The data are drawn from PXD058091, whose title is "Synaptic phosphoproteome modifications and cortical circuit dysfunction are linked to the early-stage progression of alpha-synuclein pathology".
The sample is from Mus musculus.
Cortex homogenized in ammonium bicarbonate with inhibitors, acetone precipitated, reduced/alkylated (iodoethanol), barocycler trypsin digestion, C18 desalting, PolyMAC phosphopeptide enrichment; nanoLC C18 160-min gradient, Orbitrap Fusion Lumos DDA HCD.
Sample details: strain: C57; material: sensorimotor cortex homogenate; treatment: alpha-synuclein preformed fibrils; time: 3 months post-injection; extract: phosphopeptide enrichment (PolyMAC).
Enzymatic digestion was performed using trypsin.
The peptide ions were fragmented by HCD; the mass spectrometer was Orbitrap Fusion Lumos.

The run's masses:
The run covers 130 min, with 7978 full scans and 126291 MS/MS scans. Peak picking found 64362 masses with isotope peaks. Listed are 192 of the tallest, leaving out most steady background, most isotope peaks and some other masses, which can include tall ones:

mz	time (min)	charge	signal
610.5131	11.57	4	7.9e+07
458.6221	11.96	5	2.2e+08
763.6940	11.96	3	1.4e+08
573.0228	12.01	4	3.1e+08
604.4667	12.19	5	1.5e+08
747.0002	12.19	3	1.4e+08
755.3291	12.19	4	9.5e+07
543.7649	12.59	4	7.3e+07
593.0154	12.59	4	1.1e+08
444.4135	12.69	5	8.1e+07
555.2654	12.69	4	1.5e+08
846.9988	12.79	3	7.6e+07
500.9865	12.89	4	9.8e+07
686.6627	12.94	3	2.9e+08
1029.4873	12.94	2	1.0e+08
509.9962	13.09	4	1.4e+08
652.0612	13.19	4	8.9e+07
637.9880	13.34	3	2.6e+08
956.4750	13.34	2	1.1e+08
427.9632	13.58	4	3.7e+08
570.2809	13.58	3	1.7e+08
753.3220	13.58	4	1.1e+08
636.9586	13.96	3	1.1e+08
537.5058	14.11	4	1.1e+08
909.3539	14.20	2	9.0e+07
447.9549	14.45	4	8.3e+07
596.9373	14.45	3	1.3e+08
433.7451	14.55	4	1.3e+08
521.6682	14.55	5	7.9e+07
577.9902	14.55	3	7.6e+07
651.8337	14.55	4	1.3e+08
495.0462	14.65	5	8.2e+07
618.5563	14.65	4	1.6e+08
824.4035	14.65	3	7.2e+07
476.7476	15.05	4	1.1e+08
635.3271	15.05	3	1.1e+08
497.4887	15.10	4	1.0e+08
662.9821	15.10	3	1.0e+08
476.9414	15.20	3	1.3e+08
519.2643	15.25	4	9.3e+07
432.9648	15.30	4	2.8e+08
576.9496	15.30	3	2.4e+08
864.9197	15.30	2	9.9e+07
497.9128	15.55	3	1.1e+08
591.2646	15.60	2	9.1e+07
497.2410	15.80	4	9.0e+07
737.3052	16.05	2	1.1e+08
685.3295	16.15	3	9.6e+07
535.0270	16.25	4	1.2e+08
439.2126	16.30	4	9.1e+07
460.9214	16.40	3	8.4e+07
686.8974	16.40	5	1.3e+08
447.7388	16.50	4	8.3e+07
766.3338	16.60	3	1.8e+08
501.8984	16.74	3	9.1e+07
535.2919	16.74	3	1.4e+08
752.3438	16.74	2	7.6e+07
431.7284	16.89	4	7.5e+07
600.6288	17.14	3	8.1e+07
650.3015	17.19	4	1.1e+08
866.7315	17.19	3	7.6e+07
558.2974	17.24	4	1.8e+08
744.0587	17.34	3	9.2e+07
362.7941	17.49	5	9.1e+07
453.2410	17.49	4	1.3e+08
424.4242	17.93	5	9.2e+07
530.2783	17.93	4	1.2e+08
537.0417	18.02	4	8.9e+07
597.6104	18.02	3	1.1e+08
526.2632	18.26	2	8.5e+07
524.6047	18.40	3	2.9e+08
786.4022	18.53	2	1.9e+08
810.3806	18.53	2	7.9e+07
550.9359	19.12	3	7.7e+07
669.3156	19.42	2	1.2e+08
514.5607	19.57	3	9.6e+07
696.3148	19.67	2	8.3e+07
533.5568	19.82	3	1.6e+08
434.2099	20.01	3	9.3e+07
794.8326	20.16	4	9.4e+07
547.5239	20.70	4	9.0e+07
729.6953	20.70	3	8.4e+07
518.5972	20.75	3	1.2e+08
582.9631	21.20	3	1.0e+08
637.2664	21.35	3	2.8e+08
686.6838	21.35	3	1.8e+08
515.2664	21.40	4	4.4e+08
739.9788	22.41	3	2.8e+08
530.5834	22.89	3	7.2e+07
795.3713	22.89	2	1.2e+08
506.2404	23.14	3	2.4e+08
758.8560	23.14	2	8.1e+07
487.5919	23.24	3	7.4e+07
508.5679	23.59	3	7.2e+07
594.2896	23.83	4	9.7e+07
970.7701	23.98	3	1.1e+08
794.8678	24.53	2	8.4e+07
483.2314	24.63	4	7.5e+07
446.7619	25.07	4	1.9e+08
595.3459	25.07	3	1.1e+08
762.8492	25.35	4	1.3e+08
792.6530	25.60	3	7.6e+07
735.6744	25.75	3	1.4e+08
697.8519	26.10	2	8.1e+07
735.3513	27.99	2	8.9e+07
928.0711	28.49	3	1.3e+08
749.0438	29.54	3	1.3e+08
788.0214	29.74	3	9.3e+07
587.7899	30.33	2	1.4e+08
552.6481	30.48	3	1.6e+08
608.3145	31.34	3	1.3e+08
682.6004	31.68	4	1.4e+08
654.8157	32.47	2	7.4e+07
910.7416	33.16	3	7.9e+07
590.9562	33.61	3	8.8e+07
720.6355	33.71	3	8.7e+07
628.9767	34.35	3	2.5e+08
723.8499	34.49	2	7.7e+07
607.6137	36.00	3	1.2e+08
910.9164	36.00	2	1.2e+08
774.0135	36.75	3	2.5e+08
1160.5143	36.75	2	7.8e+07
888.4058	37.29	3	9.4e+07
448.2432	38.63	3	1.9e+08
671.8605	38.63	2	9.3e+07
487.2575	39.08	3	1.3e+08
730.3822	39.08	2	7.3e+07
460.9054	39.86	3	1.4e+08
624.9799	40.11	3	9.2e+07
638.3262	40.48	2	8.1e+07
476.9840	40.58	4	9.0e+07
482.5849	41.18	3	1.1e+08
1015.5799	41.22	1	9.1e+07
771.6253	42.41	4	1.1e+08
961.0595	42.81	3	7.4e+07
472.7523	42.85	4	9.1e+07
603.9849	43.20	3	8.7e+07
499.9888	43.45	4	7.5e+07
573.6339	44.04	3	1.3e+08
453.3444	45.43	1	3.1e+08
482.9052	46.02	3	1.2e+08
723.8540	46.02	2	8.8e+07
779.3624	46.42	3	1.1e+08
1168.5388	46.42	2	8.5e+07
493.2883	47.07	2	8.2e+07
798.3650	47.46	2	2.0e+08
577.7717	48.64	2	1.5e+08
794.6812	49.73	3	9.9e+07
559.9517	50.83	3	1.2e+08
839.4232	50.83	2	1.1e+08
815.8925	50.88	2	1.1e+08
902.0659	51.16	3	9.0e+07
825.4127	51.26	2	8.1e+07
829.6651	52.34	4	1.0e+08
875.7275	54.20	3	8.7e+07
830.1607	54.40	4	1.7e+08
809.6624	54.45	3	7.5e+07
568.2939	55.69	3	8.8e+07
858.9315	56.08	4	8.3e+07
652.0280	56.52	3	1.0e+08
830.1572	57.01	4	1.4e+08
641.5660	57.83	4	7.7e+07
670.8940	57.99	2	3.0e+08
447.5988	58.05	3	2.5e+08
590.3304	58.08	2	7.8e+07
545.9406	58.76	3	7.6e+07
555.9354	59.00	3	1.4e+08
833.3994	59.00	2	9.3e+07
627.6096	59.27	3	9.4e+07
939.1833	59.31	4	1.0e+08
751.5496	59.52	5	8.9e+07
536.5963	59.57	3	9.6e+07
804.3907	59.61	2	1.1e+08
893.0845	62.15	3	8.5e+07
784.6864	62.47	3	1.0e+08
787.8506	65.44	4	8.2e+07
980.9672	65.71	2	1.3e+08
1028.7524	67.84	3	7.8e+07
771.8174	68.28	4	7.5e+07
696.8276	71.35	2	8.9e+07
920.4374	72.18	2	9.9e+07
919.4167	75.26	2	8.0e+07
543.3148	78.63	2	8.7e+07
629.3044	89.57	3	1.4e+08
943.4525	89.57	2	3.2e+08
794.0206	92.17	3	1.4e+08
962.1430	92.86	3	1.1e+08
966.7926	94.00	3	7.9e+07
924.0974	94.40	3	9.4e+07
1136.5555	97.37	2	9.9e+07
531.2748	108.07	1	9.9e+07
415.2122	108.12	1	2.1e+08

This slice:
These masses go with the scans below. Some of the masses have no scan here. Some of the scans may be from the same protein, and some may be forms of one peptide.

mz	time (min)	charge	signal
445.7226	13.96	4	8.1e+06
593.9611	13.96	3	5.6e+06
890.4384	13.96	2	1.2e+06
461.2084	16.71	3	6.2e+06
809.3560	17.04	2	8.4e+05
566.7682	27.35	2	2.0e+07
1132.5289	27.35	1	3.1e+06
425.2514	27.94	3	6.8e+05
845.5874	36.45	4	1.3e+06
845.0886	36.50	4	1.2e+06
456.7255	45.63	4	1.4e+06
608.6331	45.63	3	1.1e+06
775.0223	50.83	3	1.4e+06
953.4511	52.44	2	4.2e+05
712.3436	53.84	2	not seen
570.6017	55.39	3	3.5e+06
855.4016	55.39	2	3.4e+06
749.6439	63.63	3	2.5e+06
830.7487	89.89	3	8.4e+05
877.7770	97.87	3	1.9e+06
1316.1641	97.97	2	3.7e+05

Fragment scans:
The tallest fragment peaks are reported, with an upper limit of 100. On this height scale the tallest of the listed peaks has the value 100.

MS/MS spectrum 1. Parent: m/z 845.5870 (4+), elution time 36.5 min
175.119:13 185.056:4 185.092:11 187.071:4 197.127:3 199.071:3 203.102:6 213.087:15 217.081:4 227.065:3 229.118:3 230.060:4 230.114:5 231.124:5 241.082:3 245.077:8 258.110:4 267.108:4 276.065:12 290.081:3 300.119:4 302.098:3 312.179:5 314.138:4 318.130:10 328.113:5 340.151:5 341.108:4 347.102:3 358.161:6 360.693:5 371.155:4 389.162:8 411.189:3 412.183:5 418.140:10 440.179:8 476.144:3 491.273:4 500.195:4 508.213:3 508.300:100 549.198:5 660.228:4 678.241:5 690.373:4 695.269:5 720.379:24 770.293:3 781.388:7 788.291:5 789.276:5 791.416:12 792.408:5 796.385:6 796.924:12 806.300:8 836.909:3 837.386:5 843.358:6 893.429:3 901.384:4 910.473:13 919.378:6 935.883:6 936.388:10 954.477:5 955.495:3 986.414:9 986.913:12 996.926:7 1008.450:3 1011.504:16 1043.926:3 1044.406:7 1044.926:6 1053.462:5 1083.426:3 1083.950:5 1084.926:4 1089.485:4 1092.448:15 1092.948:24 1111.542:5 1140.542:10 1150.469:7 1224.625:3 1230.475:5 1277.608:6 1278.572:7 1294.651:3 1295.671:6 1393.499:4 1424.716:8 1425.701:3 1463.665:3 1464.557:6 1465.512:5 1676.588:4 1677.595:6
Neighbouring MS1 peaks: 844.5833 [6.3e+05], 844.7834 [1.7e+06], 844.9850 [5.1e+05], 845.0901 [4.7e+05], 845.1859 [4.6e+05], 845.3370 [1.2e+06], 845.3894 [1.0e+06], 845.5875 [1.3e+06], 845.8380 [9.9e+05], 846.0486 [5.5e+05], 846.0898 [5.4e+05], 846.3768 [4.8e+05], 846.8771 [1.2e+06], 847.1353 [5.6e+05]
Assignments:
- y1 +R, 175.119
- y2 +H, 312.179
- y4 +PV, 508.300
- y6 +PD, 720.379
- y6^2, 360.693
- y7 +A, 791.416
- y8 +Y, 954.477
- y9 +G, 1011.504
- y10 +E, 1140.542
- y11 +H, 1277.608
- y16^2, 935.883
- y17^2 +T, 986.414
- y18^2 +D, 1043.926
- y19^2 +P, 1092.448
- b2 +TT, 203.102
- b3 +D, 318.130
- b5 +AC(cam), 549.198
- b6 +E, 678.241
- b7 +Q, 806.300
- b8 +L, 919.378
- y4-NH3, 491.273
- b2-H2O, 185.092
- b3-H2O, 300.119
- b4-H2O, 371.155
- b6-H2O, 660.228
- b7-H2O, 788.291
- b7-NH3, 789.276
- DA internal, 187.071
- PV internal, 197.127
- TD-H2O internal, 199.071
- DP internal, 213.087
- TD internal, 217.081
- EQ-CO internal, 230.114
- EQ internal, 258.110
- HE internal, 267.108
- C(cam)D internal, 276.065
- C(cam)E internal, 290.081
- PDT internal, 314.138
- DPD internal, 328.113
- DAC(cam) internal, 347.102
- C(cam)EQ internal, 418.140
- DAC(cam)E internal, 476.144
- PDTGE internal, 500.195
- y16^2 13C, 936.388
- y17^2 13C, 986.913
- y19^2 13C, 1092.948
Best candidate: TTDAC(cam)EQLC(cam)DPDTGEC(cam)SC(cam)HEGYAPDPVHR as its M+2 isotope
ID confidence: 0.99
Source protein: Astrotactin-2 (Astn2, Q80Z10)

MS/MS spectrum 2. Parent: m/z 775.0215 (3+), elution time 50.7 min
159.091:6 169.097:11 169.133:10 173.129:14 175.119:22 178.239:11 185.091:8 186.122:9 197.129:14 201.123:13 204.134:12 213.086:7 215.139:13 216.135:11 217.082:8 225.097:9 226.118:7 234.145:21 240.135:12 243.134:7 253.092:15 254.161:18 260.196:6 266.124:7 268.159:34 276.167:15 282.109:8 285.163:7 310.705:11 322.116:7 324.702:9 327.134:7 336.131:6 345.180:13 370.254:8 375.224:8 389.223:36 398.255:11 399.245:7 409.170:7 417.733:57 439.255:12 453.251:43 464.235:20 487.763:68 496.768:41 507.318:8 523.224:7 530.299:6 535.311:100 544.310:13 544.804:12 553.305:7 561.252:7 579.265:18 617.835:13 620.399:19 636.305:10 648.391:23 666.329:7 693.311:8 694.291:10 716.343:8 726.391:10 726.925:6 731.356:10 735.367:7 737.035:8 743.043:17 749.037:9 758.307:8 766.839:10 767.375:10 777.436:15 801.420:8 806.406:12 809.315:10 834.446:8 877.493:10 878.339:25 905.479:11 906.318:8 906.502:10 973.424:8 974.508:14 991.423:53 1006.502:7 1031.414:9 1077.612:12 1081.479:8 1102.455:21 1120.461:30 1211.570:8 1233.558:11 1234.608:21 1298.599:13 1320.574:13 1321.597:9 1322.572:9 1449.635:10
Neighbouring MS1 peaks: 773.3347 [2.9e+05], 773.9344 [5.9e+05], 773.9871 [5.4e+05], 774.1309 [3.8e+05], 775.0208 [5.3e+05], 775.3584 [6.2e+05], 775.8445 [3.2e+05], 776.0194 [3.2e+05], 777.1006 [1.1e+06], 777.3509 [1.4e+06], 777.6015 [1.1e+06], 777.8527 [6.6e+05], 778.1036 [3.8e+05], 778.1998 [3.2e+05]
Assignments:
- y2 +SK, 234.145
- y4 +TE, 464.235
- y5 +D, 579.265
- y6 +D, 694.291
- y7 +D, 809.315
- b2 +RQ, 285.163
- b3 +L, 398.255
- b4 +H, 535.311
- b4^2, 268.159
- b5 +I, 648.391
- b5^2, 324.702
- b6 +E, 777.436
- b6^2, 389.223
- b7 +G, 834.446
- b7^2, 417.733
- b8^2 +A, 453.251
- b9^2 +S, 496.768
- b10^2 +L, 553.305
- b11^2 +E, 617.835
- y2-H2O, 216.135
- y3-H2O, 345.180
- y5-H2O, 561.252
- y8-H3PO4, 878.339
- y9-H3PO4, 991.423
- y10-H3PO4, 1120.461
- y11-H3PO4, 1233.558
- y12-H3PO4, 1320.574
- b9-H2O, 974.508
- b9-H2O^2, 487.763
- b10-H2O^2, 544.310
- b10-NH3^2, 544.804
- a3, 370.254
- a4, 507.318
- a5, 620.399
- SL-CO internal, 173.129
- SL internal, 201.123
- IE-CO internal, 215.139
- DT internal, 217.082
- IE internal, 243.134
Best candidate: RQLHIEGASLELS(ph)DDDTESK
ID confidence: 0.99
Source protein: Myosin-10 (Myh10, Q61879)

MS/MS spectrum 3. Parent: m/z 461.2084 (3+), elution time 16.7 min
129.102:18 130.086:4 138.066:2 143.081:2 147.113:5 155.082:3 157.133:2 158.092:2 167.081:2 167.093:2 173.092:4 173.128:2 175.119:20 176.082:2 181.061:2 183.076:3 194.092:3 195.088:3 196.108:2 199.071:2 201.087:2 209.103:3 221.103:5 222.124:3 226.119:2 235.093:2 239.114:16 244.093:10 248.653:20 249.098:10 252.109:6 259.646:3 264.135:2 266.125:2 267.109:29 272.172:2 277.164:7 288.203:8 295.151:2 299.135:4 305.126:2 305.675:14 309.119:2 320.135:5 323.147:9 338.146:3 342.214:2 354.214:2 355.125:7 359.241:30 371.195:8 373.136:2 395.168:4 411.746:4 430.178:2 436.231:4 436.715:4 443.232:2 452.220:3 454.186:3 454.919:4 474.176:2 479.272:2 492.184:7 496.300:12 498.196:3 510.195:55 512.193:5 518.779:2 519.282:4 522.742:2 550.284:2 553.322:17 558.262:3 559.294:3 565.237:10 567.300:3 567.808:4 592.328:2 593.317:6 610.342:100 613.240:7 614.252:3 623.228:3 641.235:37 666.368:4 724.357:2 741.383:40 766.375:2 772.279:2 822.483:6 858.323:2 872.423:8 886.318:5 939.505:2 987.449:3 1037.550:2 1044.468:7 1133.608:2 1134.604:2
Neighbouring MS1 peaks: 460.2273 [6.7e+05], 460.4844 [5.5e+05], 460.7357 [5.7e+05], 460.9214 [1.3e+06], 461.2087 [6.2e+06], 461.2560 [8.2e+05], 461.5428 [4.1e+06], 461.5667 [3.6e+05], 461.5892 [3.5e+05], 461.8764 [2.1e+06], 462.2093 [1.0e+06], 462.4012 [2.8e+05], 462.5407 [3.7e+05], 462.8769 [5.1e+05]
Assignments:
- y1 +R, 175.119
- y2 +I, 288.203
- y3 +A, 359.241
- y4 +H, 496.300
- y4^2, 248.653
- y5 +G, 553.322
- y5^2, 277.164
- y6 +G, 610.342
- y6^2, 305.675
- y7 +M, 741.383
- y7^2, 371.195
- y8 +M, 872.423
- y8^2, 436.715
- y9 +D, 987.449
- y10 +G, 1044.468
- y10^2, 522.742
- y11^2 +A, 558.262
- b2 +HE, 267.109
- b3 +A, 338.146
- b4 +G, 395.168
- b5 +D, 510.195
- b6 +M, 641.235
- b7 +M, 772.279
- b9 +GG, 886.318
- b10^2 +H, 512.193
- y1-NH3, 158.092
- y3-NH3, 342.214
- y4-NH3, 479.272
- y6-NH3, 593.317
- y7-NH3, 724.357
- b2-H2O, 249.098
- b3-H2O, 320.135
- b5-H2O, 492.184
- b6-H2O, 623.228
- a2, 239.114
- a6, 613.240
- a9, 858.323
- GH-CO internal, 167.093
- EA-CO internal, 173.092
- EA-H2O internal, 183.076
- GH internal, 195.088
- EA internal, 201.087
- HA internal, 209.103
- AGD internal, 244.093
- GGH internal, 252.109
- GHA internal, 266.125
- GGHA internal, 323.147
- EAGD internal, 373.136
Best candidate: HEAGDMMGGHAIR
ID confidence: 0.99
Source protein: Cathepsin B (Ctsb, P10605)

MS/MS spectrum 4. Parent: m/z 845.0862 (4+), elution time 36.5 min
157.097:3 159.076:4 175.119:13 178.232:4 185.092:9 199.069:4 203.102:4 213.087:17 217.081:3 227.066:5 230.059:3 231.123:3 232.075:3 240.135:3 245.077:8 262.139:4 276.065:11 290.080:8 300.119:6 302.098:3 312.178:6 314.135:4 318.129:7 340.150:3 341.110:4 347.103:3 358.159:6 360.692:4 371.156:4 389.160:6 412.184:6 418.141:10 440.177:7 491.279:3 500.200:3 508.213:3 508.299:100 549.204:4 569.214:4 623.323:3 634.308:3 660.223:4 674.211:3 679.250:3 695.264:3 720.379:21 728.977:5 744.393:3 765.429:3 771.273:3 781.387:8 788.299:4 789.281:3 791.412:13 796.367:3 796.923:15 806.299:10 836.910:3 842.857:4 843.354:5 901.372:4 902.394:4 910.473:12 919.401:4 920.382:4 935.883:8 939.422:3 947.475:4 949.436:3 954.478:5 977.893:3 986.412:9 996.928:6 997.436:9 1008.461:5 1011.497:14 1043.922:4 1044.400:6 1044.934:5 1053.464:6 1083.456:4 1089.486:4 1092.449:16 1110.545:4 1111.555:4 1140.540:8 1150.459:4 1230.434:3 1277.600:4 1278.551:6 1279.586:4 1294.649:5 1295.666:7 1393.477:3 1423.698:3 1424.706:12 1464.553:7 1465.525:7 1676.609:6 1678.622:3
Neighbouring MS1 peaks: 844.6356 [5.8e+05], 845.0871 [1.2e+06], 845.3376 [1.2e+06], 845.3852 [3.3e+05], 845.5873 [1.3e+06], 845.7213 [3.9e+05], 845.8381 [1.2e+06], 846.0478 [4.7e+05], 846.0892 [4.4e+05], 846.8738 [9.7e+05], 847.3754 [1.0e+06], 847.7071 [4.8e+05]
Assignments:
- y1 +R, 175.119
- y2 +H, 312.178
- y4 +PV, 508.299
- y5 +D, 623.323
- y6 +P, 720.379
- y6^2, 360.692
- y7 +A, 791.412
- y8 +Y, 954.478
- y9 +G, 1011.497
- y10 +E, 1140.540
- y11 +H, 1277.600
- y14^2 +C(cam)SC(cam), 842.857
- y16^2 +GE, 935.883
- y17^2 +T, 986.412
- y18^2 +D, 1043.922
- y19^2 +P, 1092.449
- b2 +TT, 203.102
- b3 +D, 318.129
- b7, 806.299
- y4-NH3, 491.279
- y17-NH3^2, 977.893
- b2-H2O, 185.092
- b3-H2O, 300.119
- b4-H2O, 371.156
- b6-H2O, 660.223
- b7-NH3, 789.281
- b8-H2O, 901.372
- b15-NH3, 1676.609
- TG internal, 159.076
- TD-H2O internal, 199.069
- DP internal, 213.087
- TD internal, 217.081
- AC(cam) internal, 232.075
- C(cam)D internal, 276.065
- C(cam)E internal, 290.080
- PDT internal, 314.135
- DAC(cam) internal, 347.103
- C(cam)EQ internal, 418.141
- PDTGE internal, 500.200
- y14^2 13C, 843.354
Best candidate: TTDAC(cam)EQLC(cam)DPDTGEC(cam)SC(cam)HEGYAPDPVHR
ID confidence: 0.99
Source protein: Astrotactin-2 (Astn2, Q80Z10)

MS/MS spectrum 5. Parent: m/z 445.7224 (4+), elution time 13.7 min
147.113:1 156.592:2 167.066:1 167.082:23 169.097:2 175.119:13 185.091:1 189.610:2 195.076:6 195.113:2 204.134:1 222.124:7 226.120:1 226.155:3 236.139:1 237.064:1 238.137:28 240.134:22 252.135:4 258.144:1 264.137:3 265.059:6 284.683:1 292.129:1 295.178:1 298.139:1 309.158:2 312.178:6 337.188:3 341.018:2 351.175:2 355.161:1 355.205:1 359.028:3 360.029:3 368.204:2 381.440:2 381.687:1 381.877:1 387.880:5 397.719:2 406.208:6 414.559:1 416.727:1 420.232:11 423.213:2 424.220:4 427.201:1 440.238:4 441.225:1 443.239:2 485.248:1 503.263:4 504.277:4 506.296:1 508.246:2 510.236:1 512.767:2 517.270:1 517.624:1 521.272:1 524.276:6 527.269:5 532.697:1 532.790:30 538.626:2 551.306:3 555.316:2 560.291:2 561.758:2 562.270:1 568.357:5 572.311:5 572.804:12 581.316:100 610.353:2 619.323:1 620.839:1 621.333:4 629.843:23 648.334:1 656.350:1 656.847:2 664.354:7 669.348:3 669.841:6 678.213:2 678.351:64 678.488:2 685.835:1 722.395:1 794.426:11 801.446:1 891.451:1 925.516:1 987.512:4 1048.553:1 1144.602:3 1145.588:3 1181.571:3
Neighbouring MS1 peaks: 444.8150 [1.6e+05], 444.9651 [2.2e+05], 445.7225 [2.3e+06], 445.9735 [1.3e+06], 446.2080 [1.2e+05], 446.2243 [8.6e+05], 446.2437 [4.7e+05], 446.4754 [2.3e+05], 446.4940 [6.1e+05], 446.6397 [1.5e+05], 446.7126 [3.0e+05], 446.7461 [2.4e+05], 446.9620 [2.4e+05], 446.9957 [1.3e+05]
Assignments:
- y1 +R, 175.119
- y2 +H, 312.178
- y2^2, 156.592
- y3 +Q, 440.238
- y4 +S, 527.269
- y4^2, 264.137
- y7 +PGL, 794.426
- y7^2, 397.719
- y9^2 +GR, 504.277
- y10^2 +G, 532.790
- y11^2 +P, 581.316
- y11^3, 387.880
- y12^2 +P, 629.843
- y12^3, 420.232
- y14^3 +PS(ph), 508.246
- y14^4, 381.440
- b2 +EK, 258.144
- y3-NH3, 423.213
- y10-NH3^2, 524.276
- y11-NH3, 1144.602
- y11-H2O^2, 572.311
- y11-NH3^2, 572.804
- y12-H2O^2, 620.839
- y12-NH3^2, 621.333
- y13-H3PO4^2, 664.354
- b2-H2O, 240.134
- b3-H2O, 337.188
- b3-H2O^2, 169.097
- b4-H3PO4, 424.220
- b5-H3PO4, 521.272
- b11-H2O^2, 561.758
- parent-H2O^4, 441.225
- PP internal, 195.113
- KP internal, 226.155
- PS(ph)-CO internal, 237.064
- PPG internal, 252.135
- PS(ph) internal, 265.059
- PPGG internal, 309.158
- PGGR internal, 368.204
- y14^4 13C, 381.687
Best candidate: EKPS(ph)PPGGRPGLSQHR
ID confidence: 0.99
Source protein: Adhesion G protein-coupled receptor B2 (Adgrb2, Q8CGM1)

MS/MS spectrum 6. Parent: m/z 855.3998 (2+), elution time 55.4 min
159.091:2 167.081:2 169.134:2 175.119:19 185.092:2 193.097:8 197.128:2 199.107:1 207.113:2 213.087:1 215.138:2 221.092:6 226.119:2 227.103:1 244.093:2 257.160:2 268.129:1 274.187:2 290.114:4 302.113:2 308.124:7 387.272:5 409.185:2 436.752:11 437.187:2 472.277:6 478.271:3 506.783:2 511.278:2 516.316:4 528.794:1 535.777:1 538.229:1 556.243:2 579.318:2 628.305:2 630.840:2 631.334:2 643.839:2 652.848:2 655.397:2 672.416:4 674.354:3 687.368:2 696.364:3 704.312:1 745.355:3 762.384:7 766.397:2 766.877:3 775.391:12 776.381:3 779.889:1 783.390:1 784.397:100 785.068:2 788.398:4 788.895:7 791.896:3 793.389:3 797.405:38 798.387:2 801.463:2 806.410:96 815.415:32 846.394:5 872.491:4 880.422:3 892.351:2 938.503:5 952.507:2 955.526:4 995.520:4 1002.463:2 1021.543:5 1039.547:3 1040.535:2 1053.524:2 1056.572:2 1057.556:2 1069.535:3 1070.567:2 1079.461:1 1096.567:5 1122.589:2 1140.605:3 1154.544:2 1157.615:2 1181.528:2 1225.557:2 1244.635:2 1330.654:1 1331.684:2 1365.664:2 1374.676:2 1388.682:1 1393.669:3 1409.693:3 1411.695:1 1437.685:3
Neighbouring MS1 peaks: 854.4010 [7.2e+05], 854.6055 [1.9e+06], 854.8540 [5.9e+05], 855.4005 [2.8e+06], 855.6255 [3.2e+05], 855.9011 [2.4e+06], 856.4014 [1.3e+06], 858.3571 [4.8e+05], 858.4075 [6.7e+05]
Assignments:
- y1 +R, 175.119
- y2 +V, 274.187
- y3 +I, 387.272
- y4 +E, 516.316
- y5 +R, 672.416
- y6 +E, 801.463
- y7 +A, 872.491
- y7^2, 436.752
- y9 +TT(ph), 1154.544
- y10^2 +T, 628.305
- y12^2 +SF, 745.355
- b2 +GY, 221.092
- b3 +S, 308.124
- b5 +FT, 556.243
- y2-NH3, 257.160
- y5-NH3, 655.397
- y8-H3PO4, 955.526
- y8-H3PO4^2, 478.271
- y9-H3PO4, 1056.572
- y9-H3PO4^2, 528.794
- y10-H3PO4, 1157.615
- y10-H3PO4^2, 579.318
- y11-H3PO4^2, 652.848
- y12-H3PO4^2, 696.364
- b3-H2O, 290.114
- b4-H2O, 437.187
- b5-H2O, 538.229
- b11-H3PO4, 1225.557
- b13-H3PO4, 1437.685
- a2, 193.097
- parent-H3PO4^2, 806.410
- parent-H2O^2, 846.394
Best candidate: GYSFTTT(ph)AEREIVR
ID confidence: 0.98
Source protein: Actin, cytoplasmic 2 (Actg1, P63260) (or a close relative)

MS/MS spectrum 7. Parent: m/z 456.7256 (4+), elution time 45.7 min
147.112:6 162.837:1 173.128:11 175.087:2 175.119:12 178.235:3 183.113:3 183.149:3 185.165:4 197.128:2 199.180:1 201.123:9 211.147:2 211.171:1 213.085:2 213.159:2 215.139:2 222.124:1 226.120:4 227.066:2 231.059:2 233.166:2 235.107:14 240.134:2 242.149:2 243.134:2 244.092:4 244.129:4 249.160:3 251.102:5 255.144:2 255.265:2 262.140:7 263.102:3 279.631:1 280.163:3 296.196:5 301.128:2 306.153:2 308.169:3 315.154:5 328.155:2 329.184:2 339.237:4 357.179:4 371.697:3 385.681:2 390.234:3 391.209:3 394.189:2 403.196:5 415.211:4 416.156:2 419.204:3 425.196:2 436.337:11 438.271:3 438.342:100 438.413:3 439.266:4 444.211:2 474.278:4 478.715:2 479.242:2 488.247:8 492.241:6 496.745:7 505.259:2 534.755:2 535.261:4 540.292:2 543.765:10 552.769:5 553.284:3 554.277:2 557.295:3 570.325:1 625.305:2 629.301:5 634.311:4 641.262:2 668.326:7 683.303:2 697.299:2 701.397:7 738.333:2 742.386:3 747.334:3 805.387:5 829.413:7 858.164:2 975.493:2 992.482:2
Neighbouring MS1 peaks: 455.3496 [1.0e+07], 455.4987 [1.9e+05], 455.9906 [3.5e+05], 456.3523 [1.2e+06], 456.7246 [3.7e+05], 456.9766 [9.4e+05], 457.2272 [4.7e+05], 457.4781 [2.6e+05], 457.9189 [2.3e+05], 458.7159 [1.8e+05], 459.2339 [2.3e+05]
Assignments:
- y1 +K, 147.112
- y2 +D, 262.140
- y3 +K, 390.234
- y4 +D, 505.259
- y5 +Y, 668.326
- y6 +H, 805.387
- y6^2, 403.196
- y8 +GL, 975.493
- y8^2, 488.247
- y9^2 +E, 552.769
- y10^2 +Y, 634.311
- b2 +IS, 201.123
- b5 +LQD, 557.295
- y2-H2O, 244.129
- y6-H2O^2, 394.189
- y8-H2O^2, 479.242
- y9-H2O^2, 543.765
- y10-H2O^2, 625.305
- y11-NH3^2, 683.303
- y12-NH3^2, 747.334
- b2-H2O, 183.113
- b3-H2O, 296.196
- a2, 173.128
- SLQ internal, 329.184
- LQD internal, 357.179
- HYD internal, 416.156
- SLQD internal, 444.211
Best candidate: ISLQDYEGLHYDKDK
ID confidence: 0.99
Source protein: Diacylglycerol kinase iota (Dgki, D3YWQ0)

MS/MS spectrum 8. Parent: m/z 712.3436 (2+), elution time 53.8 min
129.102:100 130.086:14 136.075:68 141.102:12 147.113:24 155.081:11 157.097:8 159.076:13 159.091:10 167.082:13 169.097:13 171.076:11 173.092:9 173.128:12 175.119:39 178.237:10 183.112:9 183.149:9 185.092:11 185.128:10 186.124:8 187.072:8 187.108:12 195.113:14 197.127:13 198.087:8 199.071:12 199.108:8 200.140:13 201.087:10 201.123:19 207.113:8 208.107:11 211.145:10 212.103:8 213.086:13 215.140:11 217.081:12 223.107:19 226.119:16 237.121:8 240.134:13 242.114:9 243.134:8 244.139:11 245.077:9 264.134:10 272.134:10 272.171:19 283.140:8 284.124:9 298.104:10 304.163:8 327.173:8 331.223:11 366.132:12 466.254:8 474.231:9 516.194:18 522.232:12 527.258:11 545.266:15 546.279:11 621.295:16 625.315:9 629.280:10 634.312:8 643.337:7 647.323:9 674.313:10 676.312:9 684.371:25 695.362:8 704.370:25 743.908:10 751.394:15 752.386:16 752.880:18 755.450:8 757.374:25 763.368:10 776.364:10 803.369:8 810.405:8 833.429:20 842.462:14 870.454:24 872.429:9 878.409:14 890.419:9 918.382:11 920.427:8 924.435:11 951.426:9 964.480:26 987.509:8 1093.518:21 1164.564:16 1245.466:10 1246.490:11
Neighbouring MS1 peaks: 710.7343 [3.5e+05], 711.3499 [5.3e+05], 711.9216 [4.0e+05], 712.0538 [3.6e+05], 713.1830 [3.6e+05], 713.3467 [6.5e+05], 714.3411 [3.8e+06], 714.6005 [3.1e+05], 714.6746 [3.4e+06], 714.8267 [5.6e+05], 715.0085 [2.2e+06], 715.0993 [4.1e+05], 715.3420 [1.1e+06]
Assignments:
- y1 +R, 175.119
- y2 +E, 304.163
- y4 +LE, 546.279
- y7 +SSI, 833.429
- y8 +M, 964.480
- y9 +E, 1093.518
- y10 +A, 1164.564
- b2 +TG, 159.076
- b9, 878.409
- y8-NH3^2, 474.231
- b3-H2O, 242.114
Best candidate: TGTAEMSSILEER
ID confidence: 0.90
Source protein: ATP synthase F(1) complex subunit alpha, mitochondrial (Atp5f1a, Q03265)

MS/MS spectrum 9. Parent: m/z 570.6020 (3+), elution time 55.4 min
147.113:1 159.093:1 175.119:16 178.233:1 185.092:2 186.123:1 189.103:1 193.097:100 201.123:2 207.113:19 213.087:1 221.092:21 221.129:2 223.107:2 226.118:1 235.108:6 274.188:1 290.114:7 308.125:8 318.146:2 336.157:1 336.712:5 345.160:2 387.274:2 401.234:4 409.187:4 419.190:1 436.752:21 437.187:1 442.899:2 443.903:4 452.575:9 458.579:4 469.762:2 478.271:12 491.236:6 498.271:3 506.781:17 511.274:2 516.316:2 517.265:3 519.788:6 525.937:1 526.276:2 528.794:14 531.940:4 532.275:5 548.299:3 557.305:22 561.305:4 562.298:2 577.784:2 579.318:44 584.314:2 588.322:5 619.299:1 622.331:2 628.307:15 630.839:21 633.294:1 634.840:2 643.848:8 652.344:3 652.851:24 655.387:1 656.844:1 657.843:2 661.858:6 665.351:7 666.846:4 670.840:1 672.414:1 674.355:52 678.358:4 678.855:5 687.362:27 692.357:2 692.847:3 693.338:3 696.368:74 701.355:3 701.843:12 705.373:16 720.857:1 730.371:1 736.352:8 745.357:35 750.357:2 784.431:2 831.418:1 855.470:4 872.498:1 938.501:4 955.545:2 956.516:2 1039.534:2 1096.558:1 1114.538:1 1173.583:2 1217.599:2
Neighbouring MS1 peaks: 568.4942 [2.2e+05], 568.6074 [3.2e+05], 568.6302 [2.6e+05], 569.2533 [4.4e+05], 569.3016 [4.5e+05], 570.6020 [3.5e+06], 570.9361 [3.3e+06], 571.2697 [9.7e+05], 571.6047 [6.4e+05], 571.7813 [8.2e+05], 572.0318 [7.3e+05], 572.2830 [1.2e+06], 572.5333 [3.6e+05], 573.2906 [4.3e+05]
Same neutral mass as scan 6, at another charge and at about the same time. Recurring here: scan 6's y2, y3, y4, y5, y7, y7^2, y10^2 and y12^2.
Assignments:
- y1 +R, 175.119
- y2 +V, 274.188
- y3 +I, 387.274
- y4 +E, 516.316
- y5 +R, 672.414
- y5^2, 336.712
- y6^2 +E, 401.234
- y7 +A, 872.498
- y7^2, 436.752
- y9^2 +TT(ph), 577.784
- y10^2 +T, 628.307
- y11^2 +F, 701.843
- y12^2 +S, 745.357
- b2 +GY, 221.092
- b3 +S, 308.125
- y5-NH3, 655.387
- y6-NH3, 784.431
- y7-NH3, 855.470
- y8-H3PO4^2, 478.271
- y9-H3PO4^2, 528.794
- y10-H3PO4^2, 579.318
- y10-H2O^2, 619.299
- y11-H3PO4^2, 652.851
- y12-H3PO4^2, 696.368
- y12-H2O^2, 736.352
- b3-H2O, 290.114
- b4-H2O, 437.187
- a2, 193.097
- SF-CO internal, 207.113
- SF internal, 235.108
- SFT-H2O internal, 318.146
- SFT internal, 336.157
Best candidate: GYSFTTT(ph)AEREIVR
ID confidence: 0.75
Other contenders: GYSFTT(ph)TAEREIVR (prob. 0.25)
The peaks do not settle the modification site.
Source protein: Actin, cytoplasmic 2 (Actg1, P63260) (or a close relative)

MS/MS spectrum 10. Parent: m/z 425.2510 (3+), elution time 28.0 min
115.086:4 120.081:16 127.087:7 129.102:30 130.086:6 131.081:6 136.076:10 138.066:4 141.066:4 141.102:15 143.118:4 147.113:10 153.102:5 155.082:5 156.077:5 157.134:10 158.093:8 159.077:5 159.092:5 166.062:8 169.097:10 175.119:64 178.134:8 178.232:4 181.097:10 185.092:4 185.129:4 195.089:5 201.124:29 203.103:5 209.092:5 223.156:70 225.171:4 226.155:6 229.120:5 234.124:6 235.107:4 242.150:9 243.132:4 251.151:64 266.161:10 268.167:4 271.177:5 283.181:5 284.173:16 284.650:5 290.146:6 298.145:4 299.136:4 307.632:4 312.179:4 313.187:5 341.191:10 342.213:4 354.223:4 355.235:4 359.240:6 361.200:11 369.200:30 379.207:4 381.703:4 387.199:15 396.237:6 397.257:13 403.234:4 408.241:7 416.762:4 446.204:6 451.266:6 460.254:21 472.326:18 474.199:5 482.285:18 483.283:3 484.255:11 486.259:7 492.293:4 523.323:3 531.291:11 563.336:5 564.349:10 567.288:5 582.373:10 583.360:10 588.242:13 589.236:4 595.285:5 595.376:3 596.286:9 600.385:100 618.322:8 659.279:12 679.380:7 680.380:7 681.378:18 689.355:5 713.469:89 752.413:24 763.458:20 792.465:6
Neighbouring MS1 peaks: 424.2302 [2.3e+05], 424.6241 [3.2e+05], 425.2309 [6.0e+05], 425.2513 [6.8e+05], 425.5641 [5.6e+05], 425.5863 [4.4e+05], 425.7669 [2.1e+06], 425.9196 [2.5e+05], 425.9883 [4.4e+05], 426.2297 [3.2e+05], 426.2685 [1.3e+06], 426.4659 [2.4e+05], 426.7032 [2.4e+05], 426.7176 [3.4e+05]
Assignments:
- y1 +R, 175.119
- y2 +H, 312.179
- y3 +G, 369.200
- y4 +I, 482.285
- y5 +L, 595.376
- y7 +PA, 763.458
- y10^2 +GPK, 523.323
- b2 +DL, 229.120
- b7, 679.380
- b8 +L, 792.465
- y1-NH3, 158.093
- a2, 201.124
Best candidate: DLGPKPALIGHR
ID confidence: 0.99
Source protein: Glycerophosphodiester phosphodiesterase domain-containing protein 5 (Gdpd5, Q640M6)

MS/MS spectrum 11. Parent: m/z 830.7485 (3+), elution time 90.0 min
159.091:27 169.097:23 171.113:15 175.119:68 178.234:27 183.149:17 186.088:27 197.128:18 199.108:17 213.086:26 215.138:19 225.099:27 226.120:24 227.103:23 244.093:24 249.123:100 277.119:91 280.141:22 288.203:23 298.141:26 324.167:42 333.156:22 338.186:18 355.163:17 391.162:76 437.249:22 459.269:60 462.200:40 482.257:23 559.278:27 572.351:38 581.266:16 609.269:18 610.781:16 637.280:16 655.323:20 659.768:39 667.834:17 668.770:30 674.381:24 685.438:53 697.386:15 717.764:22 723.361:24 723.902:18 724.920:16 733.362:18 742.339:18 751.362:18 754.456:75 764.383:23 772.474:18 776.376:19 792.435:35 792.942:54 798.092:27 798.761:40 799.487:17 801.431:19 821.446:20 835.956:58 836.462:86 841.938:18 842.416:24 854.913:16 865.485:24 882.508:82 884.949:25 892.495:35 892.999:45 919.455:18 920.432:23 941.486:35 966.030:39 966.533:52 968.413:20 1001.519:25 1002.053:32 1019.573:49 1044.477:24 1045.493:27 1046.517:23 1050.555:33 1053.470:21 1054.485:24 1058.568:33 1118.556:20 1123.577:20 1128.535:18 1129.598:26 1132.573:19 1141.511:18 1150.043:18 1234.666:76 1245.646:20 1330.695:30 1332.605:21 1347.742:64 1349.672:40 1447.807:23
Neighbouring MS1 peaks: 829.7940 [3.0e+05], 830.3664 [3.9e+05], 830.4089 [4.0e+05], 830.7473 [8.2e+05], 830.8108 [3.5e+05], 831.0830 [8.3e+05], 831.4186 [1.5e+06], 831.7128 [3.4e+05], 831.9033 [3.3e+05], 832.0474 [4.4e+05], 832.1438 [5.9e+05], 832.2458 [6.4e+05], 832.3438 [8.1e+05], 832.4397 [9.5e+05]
Assignments:
- y1 +R, 175.119
- y2 +I, 288.203
- y4 +GN, 459.269
- y5 +L, 572.351
- y6 +L, 685.438
- y9^2 +HQS(ph), 559.278
- y12^2 +ISQ, 723.361
- y15^2 +SHV, 884.949
- y16^2 +L, 941.486
- y18^2 +AF, 1050.555
- b2 +FE, 277.119
- b3 +N, 391.162
- b4 +A, 462.200
- b5 +F, 609.269
- b11, 1245.646
- y7-H3PO4, 754.456
- y8-H3PO4, 882.508
- y9-H3PO4, 1019.573
- y11-H3PO4, 1234.666
- y12-H3PO4, 1347.742
- y12-H3PO4^2, 674.381
- y13-H3PO4^2, 723.902
- y13-NH3^2, 764.383
- y14-H3PO4^2, 792.435
- y15-H3PO4^2, 835.956
- y16-H3PO4^2, 892.495
- y17-H3PO4^2, 966.030
- y19-H3PO4^2, 1058.568
- b20-NH3^2, 1150.043
- a2, 249.123
- parent-H3PO4^3, 798.092
- LG internal, 171.113
- NA internal, 186.088
- SH internal, 225.099
- EN internal, 244.093
- SHV internal, 324.167
- NAF internal, 333.156
- LSH internal, 338.186
- LSHV internal, 437.249
- y14-H3PO4^2 13C, 792.942
- y15-H3PO4^2 13C, 836.462
- y16-H3PO4^2 13C, 892.999
- y17-H3PO4^2 13C, 966.533
Best candidate: FENAFLSHVISQHQS(ph)LLGNIR
ID confidence: 0.99
Source protein: ATP synthase F(1) complex subunit alpha, mitochondrial (Atp5f1a, Q03265)

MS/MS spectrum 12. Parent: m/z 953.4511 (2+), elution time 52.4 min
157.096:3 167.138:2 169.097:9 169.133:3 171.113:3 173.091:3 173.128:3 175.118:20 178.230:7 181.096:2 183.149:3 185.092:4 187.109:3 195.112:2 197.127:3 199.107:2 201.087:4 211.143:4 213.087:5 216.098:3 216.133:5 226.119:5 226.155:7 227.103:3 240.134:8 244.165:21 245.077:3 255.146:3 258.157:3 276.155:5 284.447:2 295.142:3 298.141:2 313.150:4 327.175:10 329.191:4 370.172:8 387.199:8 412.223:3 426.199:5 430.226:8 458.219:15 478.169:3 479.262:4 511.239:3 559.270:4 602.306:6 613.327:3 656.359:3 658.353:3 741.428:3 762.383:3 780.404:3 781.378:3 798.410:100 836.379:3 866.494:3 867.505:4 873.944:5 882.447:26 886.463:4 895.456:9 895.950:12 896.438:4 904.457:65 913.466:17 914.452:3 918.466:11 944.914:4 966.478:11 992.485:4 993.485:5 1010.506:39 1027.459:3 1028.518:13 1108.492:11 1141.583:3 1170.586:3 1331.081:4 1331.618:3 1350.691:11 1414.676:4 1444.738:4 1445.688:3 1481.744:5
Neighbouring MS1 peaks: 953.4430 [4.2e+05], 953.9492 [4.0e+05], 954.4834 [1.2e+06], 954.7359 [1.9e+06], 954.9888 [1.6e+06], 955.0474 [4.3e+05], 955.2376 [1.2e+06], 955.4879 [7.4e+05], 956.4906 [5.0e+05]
Assignments:
- y1 +R, 175.118
- y3 +PD, 387.199
- y7, 798.410
- y12, 1350.691
- y13 +M, 1481.744
- b2 +RT, 258.157
- b9, 1108.492
- y3-NH3, 370.172
- y7-H2O, 780.404
- y7-NH3, 781.378
- b3-H3PO4, 327.175
- b4-H3PO4, 458.219
- b9-H3PO4, 1010.506
- parent-H3PO4^2, 904.457
- SV-H2O internal, 169.097
- VP-CO internal, 169.133
- PL-CO internal, 183.149
- DP-CO internal, 185.092
- SV internal, 187.109
- VP internal, 197.127
- PL internal, 211.143
- DP internal, 213.087
- QS internal, 216.098
- PQ internal, 226.119
- PQS-H2O internal, 295.142
- PQS internal, 313.150
Best candidate: RTS(ph)MPLLNDPQSVPDR
ID confidence: 0.85
Other contenders: anything else (prob. 0.15)
Source protein: Diacylglycerol kinase iota (Dgki, D3YWQ0)

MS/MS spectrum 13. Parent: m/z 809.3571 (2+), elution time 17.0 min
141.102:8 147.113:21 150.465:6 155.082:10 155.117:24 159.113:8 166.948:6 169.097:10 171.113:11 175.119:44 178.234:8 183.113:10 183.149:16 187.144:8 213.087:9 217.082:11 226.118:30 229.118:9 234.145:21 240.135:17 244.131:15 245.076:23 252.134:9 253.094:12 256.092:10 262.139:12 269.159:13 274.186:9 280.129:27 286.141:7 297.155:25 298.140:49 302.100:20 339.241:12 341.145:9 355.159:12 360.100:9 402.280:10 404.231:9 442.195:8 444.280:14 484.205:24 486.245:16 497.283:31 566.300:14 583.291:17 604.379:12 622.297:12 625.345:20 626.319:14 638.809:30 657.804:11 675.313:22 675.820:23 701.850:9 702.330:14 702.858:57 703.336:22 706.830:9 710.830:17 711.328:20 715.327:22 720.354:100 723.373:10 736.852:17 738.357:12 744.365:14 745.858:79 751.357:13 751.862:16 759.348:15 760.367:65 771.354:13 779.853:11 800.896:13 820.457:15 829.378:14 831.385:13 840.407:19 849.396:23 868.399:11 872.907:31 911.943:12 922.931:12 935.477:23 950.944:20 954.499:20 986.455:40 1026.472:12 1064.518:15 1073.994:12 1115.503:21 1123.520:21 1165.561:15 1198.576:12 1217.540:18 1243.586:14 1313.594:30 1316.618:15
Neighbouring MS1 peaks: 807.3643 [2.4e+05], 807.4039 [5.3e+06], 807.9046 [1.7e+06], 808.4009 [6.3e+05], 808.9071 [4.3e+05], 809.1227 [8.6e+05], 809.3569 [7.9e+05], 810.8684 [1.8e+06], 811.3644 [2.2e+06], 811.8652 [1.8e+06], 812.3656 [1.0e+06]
Assignments:
- y1 +K, 147.113
- y2 +S, 234.145
- y5 +RIT, 604.379
- y7 +TD, 820.457
- y8 +D, 935.477
- y9 +E, 1064.518
- y10 +T, 1165.561
- y10^2, 583.291
- b2 +VA, 171.113
- y12-H3PO4^2, 675.313
- y13-H3PO4^2, 710.830
- b3-H3PO4, 240.135
- b4-H3PO4, 355.159
- parent-H3PO4^2, 760.367
- y12-H3PO4^2 13C, 675.820
- y13-H3PO4^2 13C, 711.328
Best candidate: VAS(ph)DTEDTDRITSK
ID confidence: 0.99
Source protein: Arginine-glutamic acid dipeptide repeats protein (Rere, Q80TZ9)

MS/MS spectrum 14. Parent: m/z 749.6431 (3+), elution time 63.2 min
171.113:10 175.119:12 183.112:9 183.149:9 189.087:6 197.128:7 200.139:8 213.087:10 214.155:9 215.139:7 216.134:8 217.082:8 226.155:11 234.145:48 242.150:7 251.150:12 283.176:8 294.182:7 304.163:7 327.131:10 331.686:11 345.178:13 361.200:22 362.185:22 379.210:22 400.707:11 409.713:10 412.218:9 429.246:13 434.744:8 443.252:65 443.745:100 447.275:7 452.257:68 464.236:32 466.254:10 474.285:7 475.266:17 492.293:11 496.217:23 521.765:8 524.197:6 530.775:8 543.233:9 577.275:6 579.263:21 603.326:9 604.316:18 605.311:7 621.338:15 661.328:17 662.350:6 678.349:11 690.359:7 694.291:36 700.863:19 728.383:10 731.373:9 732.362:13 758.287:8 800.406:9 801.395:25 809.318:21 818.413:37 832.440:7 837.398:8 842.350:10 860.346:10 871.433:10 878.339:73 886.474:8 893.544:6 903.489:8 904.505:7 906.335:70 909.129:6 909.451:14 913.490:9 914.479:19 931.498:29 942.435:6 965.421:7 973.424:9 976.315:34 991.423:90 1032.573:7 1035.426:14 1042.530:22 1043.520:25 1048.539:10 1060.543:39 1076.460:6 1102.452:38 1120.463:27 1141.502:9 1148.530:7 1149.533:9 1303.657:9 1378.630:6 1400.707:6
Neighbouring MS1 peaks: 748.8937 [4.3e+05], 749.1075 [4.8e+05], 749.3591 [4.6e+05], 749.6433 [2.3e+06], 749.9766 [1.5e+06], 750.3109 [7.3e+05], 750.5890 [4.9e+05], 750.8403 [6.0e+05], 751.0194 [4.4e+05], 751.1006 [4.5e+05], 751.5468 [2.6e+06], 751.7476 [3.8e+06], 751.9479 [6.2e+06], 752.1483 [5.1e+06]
Against scan 2, the neutral mass is about 76.14 Da lighter. Shared peaks include that scan's y2, y4, y5, y6 and y7.
Assignments:
- y2 +SK, 234.145
- y4 +TE, 464.236
- y5 +D, 579.263
- y6 +D, 694.291
- y7 +D, 809.318
- y8 +S(ph), 976.315
- b2 +QL, 242.150
- b3 +H, 379.210
- b4 +I, 492.293
- b5 +E, 621.338
- y2-H2O, 216.134
- y3-H2O, 345.178
- y8-H3PO4, 878.339
- y9-H3PO4, 991.423
- y9-H3PO4^2, 496.217
- y10-H3PO4, 1120.463
- b3-H2O, 361.200
- b3-NH3, 362.185
- b4-H2O, 474.285
- b4-NH3, 475.266
- b5-H2O, 603.326
- b5-NH3, 604.316
- b6-NH3, 661.328
- b7-NH3, 732.362
- b8-H3PO4, 818.413
- b8-H3PO4^2, 409.713
- b9-H3PO4, 931.498
- b9-H3PO4^2, 466.254
- b10-H3PO4, 1060.543
- b10-NH3, 1141.502
- b10-H3PO4^2, 530.775
- a2, 214.155
- DT-CO internal, 189.087
- DT internal, 217.082
- LH internal, 251.150
Best candidate: QLHIEGAS(ph)LELS(ph)DDDTESK
ID confidence: 0.99
Source protein: Myosin-10 (Myh10, Q61879)

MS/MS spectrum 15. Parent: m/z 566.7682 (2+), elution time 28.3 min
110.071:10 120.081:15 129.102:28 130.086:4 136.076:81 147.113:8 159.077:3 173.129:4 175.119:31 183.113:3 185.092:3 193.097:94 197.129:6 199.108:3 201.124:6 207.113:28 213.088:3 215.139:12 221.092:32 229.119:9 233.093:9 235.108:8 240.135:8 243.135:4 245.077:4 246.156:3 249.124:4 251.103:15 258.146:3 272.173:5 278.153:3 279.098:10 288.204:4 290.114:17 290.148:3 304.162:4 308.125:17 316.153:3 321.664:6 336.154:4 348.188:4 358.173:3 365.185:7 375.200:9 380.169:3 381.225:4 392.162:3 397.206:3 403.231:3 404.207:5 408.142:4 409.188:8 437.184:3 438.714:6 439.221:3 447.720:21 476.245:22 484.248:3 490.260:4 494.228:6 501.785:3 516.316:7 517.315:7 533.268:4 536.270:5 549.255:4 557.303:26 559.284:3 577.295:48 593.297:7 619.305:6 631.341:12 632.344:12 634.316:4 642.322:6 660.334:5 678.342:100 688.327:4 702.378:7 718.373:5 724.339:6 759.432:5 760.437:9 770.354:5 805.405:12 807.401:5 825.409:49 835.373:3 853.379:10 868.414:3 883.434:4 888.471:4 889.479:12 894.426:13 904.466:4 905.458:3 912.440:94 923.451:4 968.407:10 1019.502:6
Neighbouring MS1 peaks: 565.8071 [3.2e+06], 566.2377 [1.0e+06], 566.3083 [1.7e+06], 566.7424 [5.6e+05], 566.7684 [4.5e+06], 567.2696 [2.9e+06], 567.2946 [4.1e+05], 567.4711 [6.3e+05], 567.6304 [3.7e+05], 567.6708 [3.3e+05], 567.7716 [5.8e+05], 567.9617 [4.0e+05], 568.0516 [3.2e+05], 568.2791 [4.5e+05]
Compared with scan 6, this peptide measures about 577.26 Da lighter. The peaks in common include that scan's b2, b3 and y1. Shifted by that mass: scan 6's y9 to 577.295 (y5 here).
Assignments:
- y1 +R, 175.119
- y2 +E, 304.162
- y3 +A, 375.200
- y4 +T, 476.245
- y5 +T, 577.295
- y6 +T, 678.342
- y7 +F, 825.409
- y8 +S, 912.440
- b2 +GY, 221.092
- b3 +S, 308.125
- y3-NH3, 358.173
- y5-H2O, 559.284
- y6-H2O, 660.334
- y7-H2O, 807.401
- y7-H2O^2, 404.207
- y8-H2O, 894.426
- y8-H2O^2, 447.720
- b3-H2O, 290.114
- b4-H2O, 437.184
- a2, 193.097
- SF-CO internal, 207.113
- YS-H2O internal, 233.093
- SF internal, 235.108
- FT internal, 249.124
- YS internal, 251.103
- SFT internal, 336.154
- F immonium, 120.081
- Y immonium, 136.076
Best candidate: GYSFTTTAER
ID confidence: 0.99
Source protein: Actin, cytoplasmic 2 (Actg1, P63260) (or a close relative)
Further peaks fit a co-eluting peptide: YDEMVESMK (2+), giving y1 147.113, y2 278.153, b2 279.098, y3 365.185, b3 408.142, y4 494.228, y5 593.297, y6 724.339, y7 853.379, y8 968.407

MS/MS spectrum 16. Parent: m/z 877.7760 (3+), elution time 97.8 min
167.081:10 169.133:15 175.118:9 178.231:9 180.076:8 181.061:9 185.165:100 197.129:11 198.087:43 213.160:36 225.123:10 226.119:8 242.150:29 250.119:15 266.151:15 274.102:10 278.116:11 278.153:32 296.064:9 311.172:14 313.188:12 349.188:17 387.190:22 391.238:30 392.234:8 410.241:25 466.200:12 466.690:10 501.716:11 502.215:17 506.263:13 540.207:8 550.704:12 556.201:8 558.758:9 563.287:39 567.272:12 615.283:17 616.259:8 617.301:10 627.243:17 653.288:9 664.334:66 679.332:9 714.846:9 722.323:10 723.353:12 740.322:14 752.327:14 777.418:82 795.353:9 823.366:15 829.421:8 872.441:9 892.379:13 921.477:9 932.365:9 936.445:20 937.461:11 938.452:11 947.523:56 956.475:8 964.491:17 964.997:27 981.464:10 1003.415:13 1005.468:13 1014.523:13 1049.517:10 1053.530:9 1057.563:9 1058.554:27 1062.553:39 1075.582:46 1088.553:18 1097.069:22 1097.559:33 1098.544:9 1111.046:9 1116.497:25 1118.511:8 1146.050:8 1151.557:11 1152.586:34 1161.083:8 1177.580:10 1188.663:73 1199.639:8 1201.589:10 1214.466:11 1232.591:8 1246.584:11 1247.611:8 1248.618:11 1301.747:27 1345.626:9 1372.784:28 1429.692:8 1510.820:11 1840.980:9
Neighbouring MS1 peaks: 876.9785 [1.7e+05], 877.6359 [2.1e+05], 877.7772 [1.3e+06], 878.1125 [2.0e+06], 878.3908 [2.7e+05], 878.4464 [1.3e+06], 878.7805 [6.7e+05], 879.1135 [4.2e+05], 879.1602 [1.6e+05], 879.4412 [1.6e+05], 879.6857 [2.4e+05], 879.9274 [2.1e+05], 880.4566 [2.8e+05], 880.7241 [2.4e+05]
Assignments:
- y2 +MK, 278.153
- y3 +L, 391.238
- y4 +D, 506.263
- y5 +G, 563.287
- y6 +T, 664.334
- y7 +L, 777.418
- y9 +AV, 947.523
- y10 +Q, 1075.582
- y11 +L, 1188.663
- y12 +I, 1301.747
- y13 +A, 1372.784
- y18^2, 964.491
- y20^2 +PV, 1062.553
- y21^2 +S(ph), 1146.050
- b2 +VL, 213.160
- b13^2, 722.323
- b22^2, 1177.580
- y10-H2O, 1057.563
- y10-NH3, 1058.554
- y21-H3PO4^2, 1097.069
- y22-H3PO4^2, 1161.083
- b4-H3PO4, 410.241
- b12-H3PO4, 1232.591
- a2, 185.165
- PV-CO internal, 169.133
- PV internal, 197.129
- LQ internal, 242.150
- TGD internal, 274.102
- QS(ph) internal, 296.064
- LQA internal, 313.188
- LTGD internal, 387.190
- y18^2 13C, 964.997
Best candidate: VLQS(ph)PVSSEDHAILQAVLTGDLMK
ID confidence: 0.99
Source protein: Diacylglycerol kinase iota (Dgki, D3YWQ0)

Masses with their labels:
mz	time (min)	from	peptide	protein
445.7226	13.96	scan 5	EKPS(ph)PPGGRPGLSQHR	Adgrb2
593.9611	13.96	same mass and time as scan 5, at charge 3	EKPS(ph)PPGGRPGLSQHR	Adgrb2
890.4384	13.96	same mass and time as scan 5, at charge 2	EKPS(ph)PPGGRPGLSQHR	Adgrb2
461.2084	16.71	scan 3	HEAGDMMGGHAIR	Ctsb
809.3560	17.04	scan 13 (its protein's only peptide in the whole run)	VAS(ph)DTEDTDRITSK	Rere (rests on one peptide)
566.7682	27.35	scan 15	GYSFTTTAER	Actg1 (or a close relative)
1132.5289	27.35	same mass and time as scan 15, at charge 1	GYSFTTTAER	Actg1 (or a close relative)
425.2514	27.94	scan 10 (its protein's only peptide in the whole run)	DLGPKPALIGHR	Gdpd5 (rests on one peptide)
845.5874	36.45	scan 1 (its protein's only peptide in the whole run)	TTDAC(cam)EQLC(cam)DPDTGEC(cam)SC(cam)HEGYAPDPVHR as its M+2 isotope	Astn2 (rests on one peptide)
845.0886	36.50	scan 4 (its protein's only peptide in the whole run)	TTDAC(cam)EQLC(cam)DPDTGEC(cam)SC(cam)HEGYAPDPVHR	Astn2 (rests on one peptide)
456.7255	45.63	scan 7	ISLQDYEGLHYDKDK	Dgki
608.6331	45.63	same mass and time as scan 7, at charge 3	ISLQDYEGLHYDKDK	Dgki
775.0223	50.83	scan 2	RQLHIEGASLELS(ph)DDDTESK	Myh10
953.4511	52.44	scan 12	RTS(ph)MPLLNDPQSVPDR	Dgki
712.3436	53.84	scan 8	TGTAEMSSILEER	Atp5f1a
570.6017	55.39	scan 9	GYSFTTT(ph)AEREIVR (site uncertain)	Actg1 (or a close relative)
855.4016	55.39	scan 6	GYSFTTT(ph)AEREIVR	Actg1 (or a close relative)
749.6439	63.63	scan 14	QLHIEGAS(ph)LELS(ph)DDDTESK	Myh10
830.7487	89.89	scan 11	FENAFLSHVISQHQS(ph)LLGNIR	Atp5f1a
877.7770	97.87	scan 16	VLQS(ph)PVSSEDHAILQAVLTGDLMK	Dgki
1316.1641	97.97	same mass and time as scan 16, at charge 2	VLQS(ph)PVSSEDHAILQAVLTGDLMK	Dgki

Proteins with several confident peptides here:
- Scans 2 and 14: 2 peptides of Myosin-10 (Myh10, Q61879). These scans cover residues 1944-1963 of its 1976 residues.
- Scans 6, 9 and 15: 2 peptides of Actin, cytoplasmic 2 (Actg1, P63260). These scans cover residues 197-210 of its 375 residues. Each could also come from a close relative.
- Scans 7, 12 and 16: 3 peptides of Diacylglycerol kinase iota (Dgki, D3YWQ0). These scans cover residues 703-718, 726-740 and 903-926 of its 1050 residues.
- Scans 8 and 11: 2 peptides of ATP synthase F(1) complex subunit alpha, mitochondrial (Atp5f1a, Q03265). These scans cover residues 46-58 and 507-527 of its 553 residues.